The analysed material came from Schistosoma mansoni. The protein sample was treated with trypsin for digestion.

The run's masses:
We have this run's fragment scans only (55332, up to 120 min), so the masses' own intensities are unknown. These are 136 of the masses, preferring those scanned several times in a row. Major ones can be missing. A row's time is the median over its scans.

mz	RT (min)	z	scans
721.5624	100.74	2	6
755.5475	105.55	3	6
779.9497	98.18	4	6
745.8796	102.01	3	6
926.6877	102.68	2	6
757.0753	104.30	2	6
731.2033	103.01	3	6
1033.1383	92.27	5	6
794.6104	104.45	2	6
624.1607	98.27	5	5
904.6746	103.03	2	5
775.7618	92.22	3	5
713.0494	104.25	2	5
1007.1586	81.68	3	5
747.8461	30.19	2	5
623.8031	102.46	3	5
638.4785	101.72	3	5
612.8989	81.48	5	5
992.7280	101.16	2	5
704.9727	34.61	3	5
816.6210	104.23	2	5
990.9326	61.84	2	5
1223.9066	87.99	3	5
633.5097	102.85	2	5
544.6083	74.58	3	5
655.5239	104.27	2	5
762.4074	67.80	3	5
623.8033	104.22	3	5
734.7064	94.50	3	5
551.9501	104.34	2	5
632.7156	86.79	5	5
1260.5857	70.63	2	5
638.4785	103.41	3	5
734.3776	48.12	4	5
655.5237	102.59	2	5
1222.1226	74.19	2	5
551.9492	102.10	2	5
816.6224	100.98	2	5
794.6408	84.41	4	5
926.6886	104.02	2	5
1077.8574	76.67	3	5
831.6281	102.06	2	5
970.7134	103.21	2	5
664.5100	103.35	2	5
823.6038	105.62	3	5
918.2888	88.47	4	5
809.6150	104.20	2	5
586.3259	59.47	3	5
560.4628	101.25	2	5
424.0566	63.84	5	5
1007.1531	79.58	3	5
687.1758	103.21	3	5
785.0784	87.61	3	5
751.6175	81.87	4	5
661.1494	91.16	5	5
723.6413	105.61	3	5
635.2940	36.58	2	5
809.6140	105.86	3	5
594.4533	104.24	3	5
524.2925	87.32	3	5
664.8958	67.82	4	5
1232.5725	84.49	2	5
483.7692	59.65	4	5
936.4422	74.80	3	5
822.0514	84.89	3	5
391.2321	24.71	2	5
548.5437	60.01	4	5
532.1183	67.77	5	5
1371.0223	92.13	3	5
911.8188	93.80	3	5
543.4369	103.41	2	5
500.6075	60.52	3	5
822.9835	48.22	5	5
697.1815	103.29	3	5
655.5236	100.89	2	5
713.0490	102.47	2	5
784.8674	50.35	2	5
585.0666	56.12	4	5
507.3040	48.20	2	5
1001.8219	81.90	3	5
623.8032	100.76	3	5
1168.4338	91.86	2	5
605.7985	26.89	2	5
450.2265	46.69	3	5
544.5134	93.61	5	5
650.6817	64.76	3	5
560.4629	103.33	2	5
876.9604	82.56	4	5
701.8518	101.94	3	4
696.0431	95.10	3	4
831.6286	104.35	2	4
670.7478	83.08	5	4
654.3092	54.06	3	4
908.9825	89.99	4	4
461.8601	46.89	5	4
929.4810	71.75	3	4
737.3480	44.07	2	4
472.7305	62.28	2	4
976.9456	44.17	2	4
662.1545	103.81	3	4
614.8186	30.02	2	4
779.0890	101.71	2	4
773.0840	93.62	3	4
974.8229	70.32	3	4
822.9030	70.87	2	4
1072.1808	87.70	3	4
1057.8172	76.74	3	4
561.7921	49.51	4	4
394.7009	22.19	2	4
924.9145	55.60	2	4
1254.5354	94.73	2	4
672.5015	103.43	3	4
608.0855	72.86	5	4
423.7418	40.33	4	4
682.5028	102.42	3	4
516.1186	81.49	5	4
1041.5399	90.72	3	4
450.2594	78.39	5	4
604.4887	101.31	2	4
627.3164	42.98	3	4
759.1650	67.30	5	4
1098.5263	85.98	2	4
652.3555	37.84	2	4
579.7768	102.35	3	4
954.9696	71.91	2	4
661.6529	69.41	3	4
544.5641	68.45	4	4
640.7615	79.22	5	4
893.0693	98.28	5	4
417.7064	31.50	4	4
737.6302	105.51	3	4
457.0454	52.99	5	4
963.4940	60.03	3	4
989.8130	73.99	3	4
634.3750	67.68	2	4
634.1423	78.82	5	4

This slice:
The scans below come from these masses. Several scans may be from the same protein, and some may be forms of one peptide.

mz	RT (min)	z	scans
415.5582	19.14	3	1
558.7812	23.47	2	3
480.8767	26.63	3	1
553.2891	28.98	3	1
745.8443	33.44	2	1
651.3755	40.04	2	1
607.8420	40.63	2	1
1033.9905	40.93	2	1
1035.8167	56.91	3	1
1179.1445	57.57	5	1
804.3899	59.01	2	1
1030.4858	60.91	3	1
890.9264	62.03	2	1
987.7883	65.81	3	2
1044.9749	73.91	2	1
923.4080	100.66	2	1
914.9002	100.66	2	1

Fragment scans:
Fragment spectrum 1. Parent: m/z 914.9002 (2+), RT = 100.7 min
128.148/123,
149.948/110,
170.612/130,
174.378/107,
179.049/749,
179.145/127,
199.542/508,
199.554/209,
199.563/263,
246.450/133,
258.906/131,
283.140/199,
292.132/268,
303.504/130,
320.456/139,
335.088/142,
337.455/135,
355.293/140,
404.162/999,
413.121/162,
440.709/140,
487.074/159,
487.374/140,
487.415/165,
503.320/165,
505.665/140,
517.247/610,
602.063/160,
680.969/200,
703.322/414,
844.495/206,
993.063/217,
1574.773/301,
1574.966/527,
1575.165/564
Marked peaks: 179.049 = y1 +C(+57.02); 292.132 = y2 +L; 404.162 = b3 +C(+39.99)FL; 517.247 = b4 +I; 703.322 = b5 +W; 283.140 = int. PGQ
Candidates:
  C(+39.99)FLIWC(+57.02)TPGQYQLC(+57.02)	0.40
From: Tegumental antigen (SmTAL11, G4VA28), if the peptide is right

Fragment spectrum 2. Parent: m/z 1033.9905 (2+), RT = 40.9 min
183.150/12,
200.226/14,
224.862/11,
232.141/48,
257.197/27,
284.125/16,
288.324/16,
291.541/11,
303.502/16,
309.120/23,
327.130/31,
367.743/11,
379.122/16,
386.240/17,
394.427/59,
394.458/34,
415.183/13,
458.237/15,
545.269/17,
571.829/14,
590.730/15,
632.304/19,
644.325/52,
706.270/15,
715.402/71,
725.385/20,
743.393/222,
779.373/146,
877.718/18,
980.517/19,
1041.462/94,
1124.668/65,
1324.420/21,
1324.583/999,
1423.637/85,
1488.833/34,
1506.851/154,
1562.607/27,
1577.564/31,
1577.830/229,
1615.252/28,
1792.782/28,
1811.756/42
Marked peaks: 232.141 = y2 +GR; 458.237 = y4 +PE; 545.269 = y5 +S; 632.304 = y6 +S; 779.373 = y7 +F; 1041.462 = y9 +FD; 1324.583 = y12 +PAD; 1423.637 = y13 +V; 257.197 = b2 +KK; 386.240 = b3 +E; 644.325 = b5 +EE; 743.393 = b6 +V; 1792.782 = y16-H2O; 725.385 = b6-H2O; 715.402 = a6; 284.125 = int. PAD
Candidates:
  KKEEEVPADFDFSSPEGR	0.99
From: Complexin, putative (A0A3Q0KFR3)

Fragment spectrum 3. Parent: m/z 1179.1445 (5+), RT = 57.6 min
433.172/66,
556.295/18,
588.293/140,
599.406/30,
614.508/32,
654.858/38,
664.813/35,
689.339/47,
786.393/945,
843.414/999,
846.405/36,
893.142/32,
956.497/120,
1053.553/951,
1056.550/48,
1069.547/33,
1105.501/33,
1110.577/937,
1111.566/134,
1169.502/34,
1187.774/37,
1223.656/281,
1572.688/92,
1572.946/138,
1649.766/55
Marked peaks: no assignments
Candidates: no peptide assigned

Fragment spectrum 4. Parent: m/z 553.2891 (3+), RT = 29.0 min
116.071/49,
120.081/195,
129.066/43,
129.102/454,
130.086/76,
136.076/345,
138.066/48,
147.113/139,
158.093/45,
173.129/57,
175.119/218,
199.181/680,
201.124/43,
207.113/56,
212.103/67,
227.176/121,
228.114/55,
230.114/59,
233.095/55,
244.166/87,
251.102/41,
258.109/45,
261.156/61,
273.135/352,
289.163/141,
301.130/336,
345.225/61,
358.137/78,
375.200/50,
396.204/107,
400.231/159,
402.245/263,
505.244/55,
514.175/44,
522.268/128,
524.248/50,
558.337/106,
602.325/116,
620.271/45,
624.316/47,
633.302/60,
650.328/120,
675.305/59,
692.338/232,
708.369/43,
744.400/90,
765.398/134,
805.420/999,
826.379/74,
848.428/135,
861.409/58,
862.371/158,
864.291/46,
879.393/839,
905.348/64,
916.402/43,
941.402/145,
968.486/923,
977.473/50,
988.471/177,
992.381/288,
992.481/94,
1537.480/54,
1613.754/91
Marked peaks: 175.119 = y1 +R; 289.163 = y3 +GG; 402.245 = y4 +L; 558.337 = y6 +GV; 744.400 = y8 +GE; 988.471 = y10 +DE; 765.398 = y15 2+; 129.066 = b2 +GA; 158.093 = y1-NH3
Candidates:
  GALGDKKDEGEGVLGGR	0.90
From: Complexin, putative (A0A3Q0KFR3)

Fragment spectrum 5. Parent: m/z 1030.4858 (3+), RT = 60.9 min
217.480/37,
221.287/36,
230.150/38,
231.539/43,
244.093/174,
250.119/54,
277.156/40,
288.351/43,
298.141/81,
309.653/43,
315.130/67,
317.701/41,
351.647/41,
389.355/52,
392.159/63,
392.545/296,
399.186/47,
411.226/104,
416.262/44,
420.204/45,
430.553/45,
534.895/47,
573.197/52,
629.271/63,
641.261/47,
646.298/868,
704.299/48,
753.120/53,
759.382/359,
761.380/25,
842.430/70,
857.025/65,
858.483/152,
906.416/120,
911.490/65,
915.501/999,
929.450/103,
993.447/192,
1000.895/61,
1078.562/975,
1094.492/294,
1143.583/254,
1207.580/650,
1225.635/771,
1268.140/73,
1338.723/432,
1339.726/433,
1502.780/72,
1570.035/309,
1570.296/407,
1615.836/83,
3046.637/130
Marked peaks: 420.204 = y3 +NMR; 646.298 = y5 +PE; 759.382 = y6 +L; 906.416 = y7 +M(+15.99); 993.447 = y8 +S; 1094.492 = y9 +T; 1207.580 = y10 +L; 230.150 = b2 +KT; 911.490 = b9; 629.271 = y5-NH3; 929.450 = y8-CH4SO; 1143.583 = y10-CH4SO; 1078.562 = b11-H2O; 298.141 = int. PAE; 315.130 = int. EAN; 399.186 = int. TPAE; 411.226 = int. PAEL
Candidates:
  KTPAELAAEANEADDENILTSM(+15.99)LPENMR	0.90
From: Complexin, putative (A0A3Q0KFR3)

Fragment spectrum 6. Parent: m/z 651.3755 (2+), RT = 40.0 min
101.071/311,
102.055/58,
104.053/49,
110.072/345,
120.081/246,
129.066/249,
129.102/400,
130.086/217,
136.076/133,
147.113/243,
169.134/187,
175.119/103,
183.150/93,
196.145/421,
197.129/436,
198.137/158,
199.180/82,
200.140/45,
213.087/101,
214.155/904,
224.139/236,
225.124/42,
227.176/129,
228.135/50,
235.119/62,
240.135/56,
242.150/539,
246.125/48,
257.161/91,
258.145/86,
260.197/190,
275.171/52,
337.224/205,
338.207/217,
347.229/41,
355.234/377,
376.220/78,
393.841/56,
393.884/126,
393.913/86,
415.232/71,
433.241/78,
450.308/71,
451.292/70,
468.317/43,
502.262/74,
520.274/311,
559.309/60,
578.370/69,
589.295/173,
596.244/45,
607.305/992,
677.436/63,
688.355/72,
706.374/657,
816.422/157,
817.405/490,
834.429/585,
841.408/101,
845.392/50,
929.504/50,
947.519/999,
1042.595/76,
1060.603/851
Marked peaks: 147.113 = y1 +K; 275.171 = y2 +Q; 376.220 = y3 +T; 433.241 = y4 +G; 520.274 = y5 +S; 607.305 = y6 +S; 706.374 = y7 +V; 834.429 = y8 +Q; 947.519 = y9 +L; 1060.603 = y10 +L; 242.150 = b2 +QI; 355.234 = b3 +L; 468.317 = b4 +L; 129.102 = y1-H2O; 130.086 = y1-NH3; 257.161 = y2-H2O; 258.145 = y2-NH3; 415.232 = y4-H2O; 502.262 = y5-H2O; 589.295 = y6-H2O; 816.422 = y8-H2O; 817.405 = y8-NH3; 929.504 = y9-H2O; 1042.595 = y10-H2O; 224.139 = b2-H2O; 225.124 = b2-NH3; 337.224 = b3-H2O; 338.207 = b3-NH3; 450.308 = b4-H2O; 451.292 = b4-NH3; 578.370 = b5-H2O; 677.436 = b6-H2O; 101.071 = a1; 214.155 = a2; 199.180 = int. IL-CO; 200.140 = int. QV-CO; 227.176 = int. IL; 228.135 = int. QV
Candidates:
  QILLQVSSGTQK	0.99
From: Putative programmed cell death (c8198_g8_i1, G4VNL4)

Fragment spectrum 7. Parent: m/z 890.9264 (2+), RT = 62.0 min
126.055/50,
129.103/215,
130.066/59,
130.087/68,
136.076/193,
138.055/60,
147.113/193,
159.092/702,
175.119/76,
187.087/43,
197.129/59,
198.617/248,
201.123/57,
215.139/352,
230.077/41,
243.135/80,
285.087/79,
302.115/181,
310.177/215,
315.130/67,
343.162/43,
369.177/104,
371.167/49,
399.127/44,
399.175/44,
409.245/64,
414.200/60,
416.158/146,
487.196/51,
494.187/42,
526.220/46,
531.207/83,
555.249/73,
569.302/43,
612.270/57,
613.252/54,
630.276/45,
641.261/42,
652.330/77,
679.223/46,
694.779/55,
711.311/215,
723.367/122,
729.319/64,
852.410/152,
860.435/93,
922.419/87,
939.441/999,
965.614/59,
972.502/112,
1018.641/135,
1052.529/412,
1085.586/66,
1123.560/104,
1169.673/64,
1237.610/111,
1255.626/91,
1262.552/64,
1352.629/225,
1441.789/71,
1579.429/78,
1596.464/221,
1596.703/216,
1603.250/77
Marked peaks: 147.113 = y1 +K; 310.177 = y2 +Y; 409.245 = y3 +V; 652.330 = y5 +NE; 723.367 = y6 +A; 852.410 = y7 +E; 939.441 = y8 +S; 1052.529 = y9 +I; 1123.560 = y10 +A; 1237.610 = y11 +N; 1352.629 = y12 +D; 243.135 = b2 +EI; 729.319 = b6; 129.103 = y1-H2O; 130.087 = y1-NH3; 922.419 = y8-NH3; 641.261 = b5-NH3; 711.311 = b6-H2O; 215.139 = a2; 201.123 = int. IS; 230.077 = int. DN; 302.115 = int. WD; 315.130 = int. EAN; 343.162 = int. NEV; 414.200 = int. DNAI; 416.158 = int. WDN; 487.196 = int. WDNA; 136.076 = imm(Y); 159.092 = imm(W)
Candidates:
  EIWDNAISEANEVYK	0.99
From: Transmembrane protein 222 (A0A3Q0KG57)

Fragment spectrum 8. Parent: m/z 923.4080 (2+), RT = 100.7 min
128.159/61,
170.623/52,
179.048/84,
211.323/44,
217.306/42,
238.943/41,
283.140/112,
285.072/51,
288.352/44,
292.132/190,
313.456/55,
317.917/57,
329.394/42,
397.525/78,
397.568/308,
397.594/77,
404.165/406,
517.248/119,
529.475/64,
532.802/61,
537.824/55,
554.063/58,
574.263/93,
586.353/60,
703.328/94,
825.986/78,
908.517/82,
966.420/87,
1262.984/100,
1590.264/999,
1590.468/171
Marked peaks: 179.048 = y1 +C(+57.02); 292.132 = y2 +L; 966.420 = y8
Candidates:
  C(+57.02)FLIWC(+57.02)TPGQYQLC(+57.02)	0.60
From: Tegumental antigen (SmTAL11, G4VA28), if the peptide is right

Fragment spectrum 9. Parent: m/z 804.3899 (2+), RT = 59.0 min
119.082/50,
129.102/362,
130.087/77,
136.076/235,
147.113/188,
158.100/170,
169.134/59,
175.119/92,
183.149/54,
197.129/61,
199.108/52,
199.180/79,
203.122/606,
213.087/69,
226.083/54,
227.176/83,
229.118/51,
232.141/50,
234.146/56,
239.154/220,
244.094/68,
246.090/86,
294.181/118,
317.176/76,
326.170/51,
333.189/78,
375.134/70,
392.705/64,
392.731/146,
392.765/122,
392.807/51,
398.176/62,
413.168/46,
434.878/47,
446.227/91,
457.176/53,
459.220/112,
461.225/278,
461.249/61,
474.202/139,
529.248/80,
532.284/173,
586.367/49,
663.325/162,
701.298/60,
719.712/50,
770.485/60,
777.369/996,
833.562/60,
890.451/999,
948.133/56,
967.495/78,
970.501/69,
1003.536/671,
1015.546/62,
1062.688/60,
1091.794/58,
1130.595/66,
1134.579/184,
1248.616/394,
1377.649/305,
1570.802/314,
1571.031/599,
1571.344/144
Marked peaks: 175.119 = y1 +R; 232.141 = y2 +G; 333.189 = y3 +T; 461.249 = y4 +Q; 532.284 = y5 +A; 663.325 = y6 +M; 777.369 = y7 +N; 890.451 = y8 +I; 1003.536 = y9 +L; 1134.579 = y10 +M; 1248.616 = y11 +N; 474.202 = b4; 457.176 = b4-NH3; 701.298 = b6-NH3; 203.122 = a2; 199.180 = int. LI-CO; 226.083 = int. EN-H2O; 227.176 = int. LI; 229.118 = int. VE; 244.094 = int. EN; 246.090 = int. NM; 375.134 = int. ENM
Candidates:
  MVENMLINMAQTGR	0.99
From: Putative programmed cell death (c8198_g8_i1, G4VNL4)

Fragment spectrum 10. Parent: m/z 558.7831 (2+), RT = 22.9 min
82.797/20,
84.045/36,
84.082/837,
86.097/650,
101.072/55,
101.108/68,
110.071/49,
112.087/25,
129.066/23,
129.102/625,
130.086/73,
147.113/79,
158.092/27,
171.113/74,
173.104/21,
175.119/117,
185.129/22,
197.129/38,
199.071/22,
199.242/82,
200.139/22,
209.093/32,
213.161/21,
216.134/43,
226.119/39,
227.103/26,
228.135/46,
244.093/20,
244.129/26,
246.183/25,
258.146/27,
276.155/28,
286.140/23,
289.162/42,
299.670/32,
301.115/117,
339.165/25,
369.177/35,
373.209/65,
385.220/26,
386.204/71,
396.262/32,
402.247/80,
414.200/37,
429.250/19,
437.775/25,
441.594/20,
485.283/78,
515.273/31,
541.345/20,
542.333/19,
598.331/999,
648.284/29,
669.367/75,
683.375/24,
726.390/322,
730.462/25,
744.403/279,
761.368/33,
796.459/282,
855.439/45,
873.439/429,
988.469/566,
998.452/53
Relative to scan 4, the neutral mass is about 541.29 Da lighter. The peaks in common include that scan's y1, y3, y4, y8 and y10.
Marked peaks: 175.119 = y1 +R; 289.162 = y3 +GG; 402.247 = y4 +L; 744.403 = y8; 873.439 = y9 +E; 988.469 = y10 +D; 244.129 = b2 +KD; 158.092 = y1-NH3; 385.220 = y4-NH3; 669.367 = y7-H2O; 726.390 = y8-H2O; 855.439 = y9-H2O; 226.119 = b2-H2O; 227.103 = b2-NH3; 101.108 = a1; 216.134 = a2; 228.135 = int. LGG; 244.093 = int. GEG; 286.140 = int. EGV; 84.045 = imm(E-H2O); 84.082 = imm(K-NH3); 86.097 = imm(L/I); 112.087 = imm(R-NH3)
Candidates:
  KDEGEGVLGGR	0.90
From: Complexin, putative (A0A3Q0KFR3)

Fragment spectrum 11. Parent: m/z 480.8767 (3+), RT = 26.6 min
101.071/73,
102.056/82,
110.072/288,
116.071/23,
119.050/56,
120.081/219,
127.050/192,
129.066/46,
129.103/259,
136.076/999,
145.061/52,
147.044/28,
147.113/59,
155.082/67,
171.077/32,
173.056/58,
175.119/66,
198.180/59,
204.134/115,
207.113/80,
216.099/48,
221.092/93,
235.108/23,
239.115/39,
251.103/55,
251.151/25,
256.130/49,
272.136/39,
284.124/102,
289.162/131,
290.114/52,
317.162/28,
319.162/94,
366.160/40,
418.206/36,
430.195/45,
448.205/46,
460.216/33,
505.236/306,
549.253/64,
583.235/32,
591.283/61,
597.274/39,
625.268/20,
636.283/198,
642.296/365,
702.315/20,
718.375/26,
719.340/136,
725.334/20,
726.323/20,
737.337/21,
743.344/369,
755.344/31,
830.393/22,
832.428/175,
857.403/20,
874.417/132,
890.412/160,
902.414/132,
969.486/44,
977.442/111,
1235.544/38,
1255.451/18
Marked peaks: 175.119 = y1 +R; 289.162 = y2 +N; 418.206 = y3 +E; 505.236 = y4 +S; 642.296 = y5 +H; 743.344 = y6 +T; 890.412 = y7 +F; 977.442 = y8 +S; 173.056 = b2 +GD; 272.136 = y2-NH3; 625.268 = y5-NH3; 725.334 = y6-H2O; 726.323 = y6-NH3; 145.061 = a2; 101.071 = int. GA-CO; 129.066 = int. GA; 207.113 = int. SF-CO; 216.099 = int. GAS; 221.092 = int. YG; 235.108 = int. SF; 239.115 = int. TH; 102.056 = imm(E); 110.072 = imm(H); 120.081 = imm(F); 136.076 = imm(Y)
Candidates:
  GDYGASFTHSENR	0.99
From: Tegumental antigen (SmTAL11, G4VA28)

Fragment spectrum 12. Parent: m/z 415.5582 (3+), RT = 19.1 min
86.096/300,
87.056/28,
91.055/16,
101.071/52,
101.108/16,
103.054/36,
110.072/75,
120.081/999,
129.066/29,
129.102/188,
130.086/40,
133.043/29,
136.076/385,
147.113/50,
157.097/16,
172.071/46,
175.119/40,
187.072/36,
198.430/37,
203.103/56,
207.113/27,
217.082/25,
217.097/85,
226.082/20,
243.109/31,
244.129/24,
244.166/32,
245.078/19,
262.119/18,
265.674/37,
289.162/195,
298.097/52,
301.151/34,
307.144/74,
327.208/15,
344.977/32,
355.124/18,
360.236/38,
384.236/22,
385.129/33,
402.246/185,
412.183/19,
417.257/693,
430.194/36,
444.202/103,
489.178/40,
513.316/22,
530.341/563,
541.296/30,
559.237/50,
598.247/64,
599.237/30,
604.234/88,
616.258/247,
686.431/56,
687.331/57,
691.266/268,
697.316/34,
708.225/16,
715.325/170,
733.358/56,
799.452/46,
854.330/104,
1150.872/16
Against scan 10, this peptide measures about 128.10 Da heavier. Recurring here: scan 10's b2. Shifted by that mass: that scan's y3 to 417.257 (y4 here), y4 to 530.341 (y5 here).
Marked peaks: 147.113 = y1 +K; 360.236 = y3 +GR; 417.257 = y4 +G; 530.341 = y5 +L; 265.674 = y5 2+; 686.431 = y7 +GV; 244.129 = b2 +KD; 430.194 = b4 +EG; 559.237 = b5 +E; 616.258 = b6 +G; 715.325 = b7 +V; 129.102 = y1-H2O; 130.086 = y1-NH3; 513.316 = y5-NH3; 412.183 = b4-H2O; 598.247 = b6-H2O; 599.237 = b6-NH3; 697.316 = b7-H2O; 101.108 = a1; 687.331 = a7; 384.236 = int. LGGR; 86.096 = imm(L/I)
Candidates:
  KDEGEGVLGGRK	0.99
From: Complexin, putative (A0A3Q0KFR3)

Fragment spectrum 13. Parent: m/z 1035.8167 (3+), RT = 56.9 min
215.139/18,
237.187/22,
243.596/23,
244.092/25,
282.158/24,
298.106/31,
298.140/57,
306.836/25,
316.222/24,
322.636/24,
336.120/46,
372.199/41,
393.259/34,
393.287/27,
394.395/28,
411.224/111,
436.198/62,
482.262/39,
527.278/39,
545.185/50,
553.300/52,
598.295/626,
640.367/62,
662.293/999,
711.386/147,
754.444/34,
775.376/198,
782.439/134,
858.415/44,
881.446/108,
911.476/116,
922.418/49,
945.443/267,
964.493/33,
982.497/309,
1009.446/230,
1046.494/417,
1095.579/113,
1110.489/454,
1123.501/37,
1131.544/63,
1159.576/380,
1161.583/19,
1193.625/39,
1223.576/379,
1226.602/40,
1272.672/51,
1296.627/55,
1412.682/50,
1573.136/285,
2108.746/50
Compared with scan 5, this peptide measures about 15.99 Da heavier. Shared peaks include that scan's b9. Moved by the same mass: scan 5's y3 to 436.198, y5 to 662.293, y6 to 775.376, y7 to 922.418, y8 to 1009.446.
Marked peaks: 436.198 = y3 +NM(+15.99)R; 662.293 = y5 +PE; 775.376 = y6 +L; 922.418 = y7 +M(+15.99); 1009.446 = y8 +S; 1110.489 = y9 +T; 1223.576 = y10 +L; 527.278 = b5; 640.367 = b6 +L; 782.439 = b8 +AA; 911.476 = b9 +E; 1296.627 = b13; 372.199 = y3-CH4SO; 598.295 = y5-CH4SO; 858.415 = y7-CH4SO; 945.443 = y8-CH4SO; 1046.494 = y9-CH4SO; 1159.576 = y10-CH4SO; 754.444 = a8; 215.139 = int. LT; 244.092 = int. NE; 298.140 = int. PAE; 336.120 = int. TSM(+15.99); 411.224 = int. PAEL; 482.262 = int. PAELA; 553.300 = int. PAELAA
Candidates:
  KTPAELAAEANEADDENILTSM(+15.99)LPENM(+15.99)R	0.90
From: Complexin, putative (A0A3Q0KFR3)

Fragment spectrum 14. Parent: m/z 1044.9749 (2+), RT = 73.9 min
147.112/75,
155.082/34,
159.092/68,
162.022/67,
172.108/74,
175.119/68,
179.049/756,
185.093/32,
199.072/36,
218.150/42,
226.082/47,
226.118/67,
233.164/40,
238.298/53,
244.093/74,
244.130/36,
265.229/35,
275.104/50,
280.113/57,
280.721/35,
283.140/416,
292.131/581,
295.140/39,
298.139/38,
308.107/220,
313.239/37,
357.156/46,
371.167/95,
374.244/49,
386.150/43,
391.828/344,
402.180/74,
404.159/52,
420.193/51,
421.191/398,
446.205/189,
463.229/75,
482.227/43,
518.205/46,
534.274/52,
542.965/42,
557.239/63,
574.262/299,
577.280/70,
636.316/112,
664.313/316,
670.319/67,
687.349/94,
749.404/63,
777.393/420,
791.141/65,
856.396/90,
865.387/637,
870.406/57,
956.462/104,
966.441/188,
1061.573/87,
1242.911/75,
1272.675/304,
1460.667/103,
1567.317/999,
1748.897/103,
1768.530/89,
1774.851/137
Marked peaks: 179.049 = y1 +C(+57.02); 292.131 = y2 +L; 420.193 = y3 +Q; 865.387 = y7; 966.441 = y8 +T; 244.130 = b2 +DK; 404.159 = b3 +C(+57.02); 664.313 = b5 +FL; 777.393 = b6 +I; 402.180 = y3-H2O; 226.118 = b2-H2O; 386.150 = b3-H2O; 636.316 = a5; 749.404 = a6; 283.140 = int. PGQ; 374.244 = int. FLI; 421.191 = int. C(+57.02)FL; 446.205 = int. PGQY; 534.274 = int. C(+57.02)FLI; 574.262 = int. PGQYQ; 687.349 = int. PGQYQL; 159.092 = imm(W)
Candidates:
  DKC(+57.02)FLIWC(+57.02)TPGQYQLC(+57.02)	0.99
From: Tegumental antigen (SmTAL11, G4VA28)

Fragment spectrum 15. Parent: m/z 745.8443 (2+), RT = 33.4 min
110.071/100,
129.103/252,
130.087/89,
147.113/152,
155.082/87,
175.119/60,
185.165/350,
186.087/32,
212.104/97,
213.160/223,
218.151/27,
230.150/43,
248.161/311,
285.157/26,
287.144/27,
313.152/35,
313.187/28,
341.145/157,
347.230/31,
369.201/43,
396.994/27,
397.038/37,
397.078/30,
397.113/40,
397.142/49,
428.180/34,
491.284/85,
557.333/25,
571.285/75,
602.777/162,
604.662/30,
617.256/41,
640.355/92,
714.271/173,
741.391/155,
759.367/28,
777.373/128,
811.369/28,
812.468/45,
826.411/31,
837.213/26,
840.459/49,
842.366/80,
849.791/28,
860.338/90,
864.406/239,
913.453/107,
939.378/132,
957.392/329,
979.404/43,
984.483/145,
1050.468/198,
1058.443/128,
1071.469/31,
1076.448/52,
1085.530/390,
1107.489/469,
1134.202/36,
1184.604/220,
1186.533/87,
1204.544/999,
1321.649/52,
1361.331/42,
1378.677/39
Marked peaks: 147.113 = y1 +K; 248.161 = y2 +T; 491.284 = y4 +KD; 777.373 = y7 +GND; 864.406 = y8 +S; 1050.468 = y10 +GE; 1107.489 = y11 +G; 1204.544 = y12 +P; 602.777 = y12 2+; 287.144 = b2 +(+42.01)-MI; 129.103 = y1-H2O; 130.087 = y1-NH3; 230.150 = y2-H2O; 759.367 = y7-H2O; 1186.533 = y12-H2O; 155.082 = int. PG; 212.104 = int. PGG; 341.145 = int. PGGE; 428.180 = int. PGGES
Candidates:
  (+42.01)-MIPGGESGNDKDTK	0.99
From: Putative programmed cell death (c8198_g8_i1, G4VNL4)
Probably co-isolated: VLVGQEETGHVTASGEGLTHGR (3+, m/z 745.38): 175.119 = y1; 213.160 = b2; 369.201 = y3; 640.355 = y6; 826.411 = y8; 913.453 = y9; 984.483 = y10; 1085.530 = y11; 1184.604 = y12; 1378.677 = y14

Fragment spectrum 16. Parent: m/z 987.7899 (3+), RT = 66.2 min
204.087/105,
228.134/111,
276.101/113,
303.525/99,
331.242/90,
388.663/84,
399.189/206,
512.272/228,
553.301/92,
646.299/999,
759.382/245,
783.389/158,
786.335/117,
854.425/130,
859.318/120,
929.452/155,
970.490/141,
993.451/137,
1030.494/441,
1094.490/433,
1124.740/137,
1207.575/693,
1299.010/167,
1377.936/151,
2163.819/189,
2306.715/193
Compared with scan 5, the neutral mass is about 128.09 Da lighter. The peaks in common include scan 5's y5, y6, y8, y9 and y10. Moved by the same mass: scan 5's b9 to 783.389 (b8 here).
Marked peaks: 646.299 = y5; 759.382 = y6 +L; 993.451 = y8 +SM(+15.99); 1094.490 = y9 +T; 1207.575 = y10 +L; 399.189 = b4; 512.272 = b5 +L; 783.389 = b8 +AAE; 854.425 = b9 +A; 929.452 = y8-CH4SO; 1030.494 = y9-CH4SO; 228.134 = int. NI; 553.301 = int. PAELAA
Candidates:
  TPAELAAEANEADDENILTSM(+15.99)LPENMR	0.90
From: Complexin, putative (A0A3Q0KFR3)

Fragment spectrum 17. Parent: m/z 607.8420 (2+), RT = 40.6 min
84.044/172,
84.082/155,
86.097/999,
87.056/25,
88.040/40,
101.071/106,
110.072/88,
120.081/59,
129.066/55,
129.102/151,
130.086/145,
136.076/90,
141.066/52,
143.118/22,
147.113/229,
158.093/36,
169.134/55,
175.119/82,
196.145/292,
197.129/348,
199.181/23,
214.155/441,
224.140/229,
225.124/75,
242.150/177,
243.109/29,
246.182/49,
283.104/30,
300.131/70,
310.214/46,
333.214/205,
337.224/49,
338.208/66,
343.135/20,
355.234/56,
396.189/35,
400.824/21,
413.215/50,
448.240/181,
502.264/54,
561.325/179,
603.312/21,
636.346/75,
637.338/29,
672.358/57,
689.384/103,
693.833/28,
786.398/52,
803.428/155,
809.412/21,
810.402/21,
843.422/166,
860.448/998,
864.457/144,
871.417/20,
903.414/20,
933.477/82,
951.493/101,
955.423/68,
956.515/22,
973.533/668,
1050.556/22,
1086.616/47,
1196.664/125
Marked peaks: 147.113 = y1 +K; 246.182 = y2 +V; 333.214 = y3 +S; 448.240 = y4 +D; 561.325 = y5 +L; 689.384 = y6 +Q; 803.428 = y7 +N; 860.448 = y8 +G; 973.533 = y9 +I; 1086.616 = y10 +L; 242.150 = b2 +QL; 355.234 = b3 +I; 129.102 = y1-H2O; 130.086 = y1-NH3; 672.358 = y6-NH3; 786.398 = y7-NH3; 843.422 = y8-NH3; 956.515 = y9-NH3; 224.140 = b2-H2O; 225.124 = b2-NH3; 337.224 = b3-H2O; 338.208 = b3-NH3; 636.346 = b6-H2O; 864.457 = b8-H2O; 951.493 = b9-H2O; 1050.556 = b10-H2O; 101.071 = a1; 214.155 = a2; 243.109 = int. NQ; 300.131 = int. GNQ; 413.215 = int. IGNQ; 84.044 = imm(Q-NH3); 84.082 = imm(K-NH3); 86.097 = imm(L/I); 87.056 = imm(N); 88.040 = imm(D)
Candidates:
  QLIGNQLDSVK	0.99
From: Complexin, putative (A0A3Q0KFR3)

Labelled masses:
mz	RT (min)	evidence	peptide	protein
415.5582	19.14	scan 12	KDEGEGVLGGRK	Complexin, putative (A0A3Q0KFR3)
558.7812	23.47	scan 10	KDEGEGVLGGR	Complexin, putative (A0A3Q0KFR3)
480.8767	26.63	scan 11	GDYGASFTHSENR	SmTAL11
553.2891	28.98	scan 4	GALGDKKDEGEGVLGGR	Complexin, putative (A0A3Q0KFR3)
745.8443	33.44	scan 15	(+42.01)-MIPGGESGNDKDTK	Putative programmed cell death (G4VNL4)
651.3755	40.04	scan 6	QILLQVSSGTQK	Putative programmed cell death (G4VNL4)
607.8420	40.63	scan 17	QLIGNQLDSVK	Complexin, putative (A0A3Q0KFR3)
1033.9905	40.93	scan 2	KKEEEVPADFDFSSPEGR	Complexin, putative (A0A3Q0KFR3)
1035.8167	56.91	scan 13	KTPAELAAEANEADDENILTSM(+15.99)LPENM(+15.99)R	Complexin, putative (A0A3Q0KFR3)
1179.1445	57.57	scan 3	unknown	-
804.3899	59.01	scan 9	MVENMLINMAQTGR	Putative programmed cell death (G4VNL4)
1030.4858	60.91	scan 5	KTPAELAAEANEADDENILTSM(+15.99)LPENMR	Complexin, putative (A0A3Q0KFR3)
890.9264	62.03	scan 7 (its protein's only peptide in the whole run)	EIWDNAISEANEVYK	Transmembrane protein 222 (A0A3Q0KG57) (rests on one peptide)
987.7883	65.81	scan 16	TPAELAAEANEADDENILTSM(+15.99)LPENMR	Complexin, putative (A0A3Q0KFR3)
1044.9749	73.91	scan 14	DKC(+57.02)FLIWC(+57.02)TPGQYQLC(+57.02)	SmTAL11
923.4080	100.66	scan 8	C(+57.02)FLIWC(+57.02)TPGQYQLC(+57.02) (uncertain)	SmTAL11, if the peptide is right
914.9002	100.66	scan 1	C(+39.99)FLIWC(+57.02)TPGQYQLC(+57.02) (only a guess)	SmTAL11, if the peptide is right

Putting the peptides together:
- Scans 2, 4, 5, 10, 12, 13, 16 and 17: 7 peptides of Complexin, putative (A0A3Q0KFR3). These scans cover residues 8-36, 79-96 and 102-129 of its 153 residues.
- Scans 6, 9 and 15: 3 peptides of Putative programmed cell death (c8198_g8_i1, G4VNL4). These scans cover residues 1-14, 56-69 and 81-92 of its 112 residues.
- Scans 11 and 14: 2 peptides of Tegumental antigen (SmTAL11, G4VA28). These scans cover residues 145-157 and 165-180 of its 180 residues. Scans 1 and 8 may belong here too.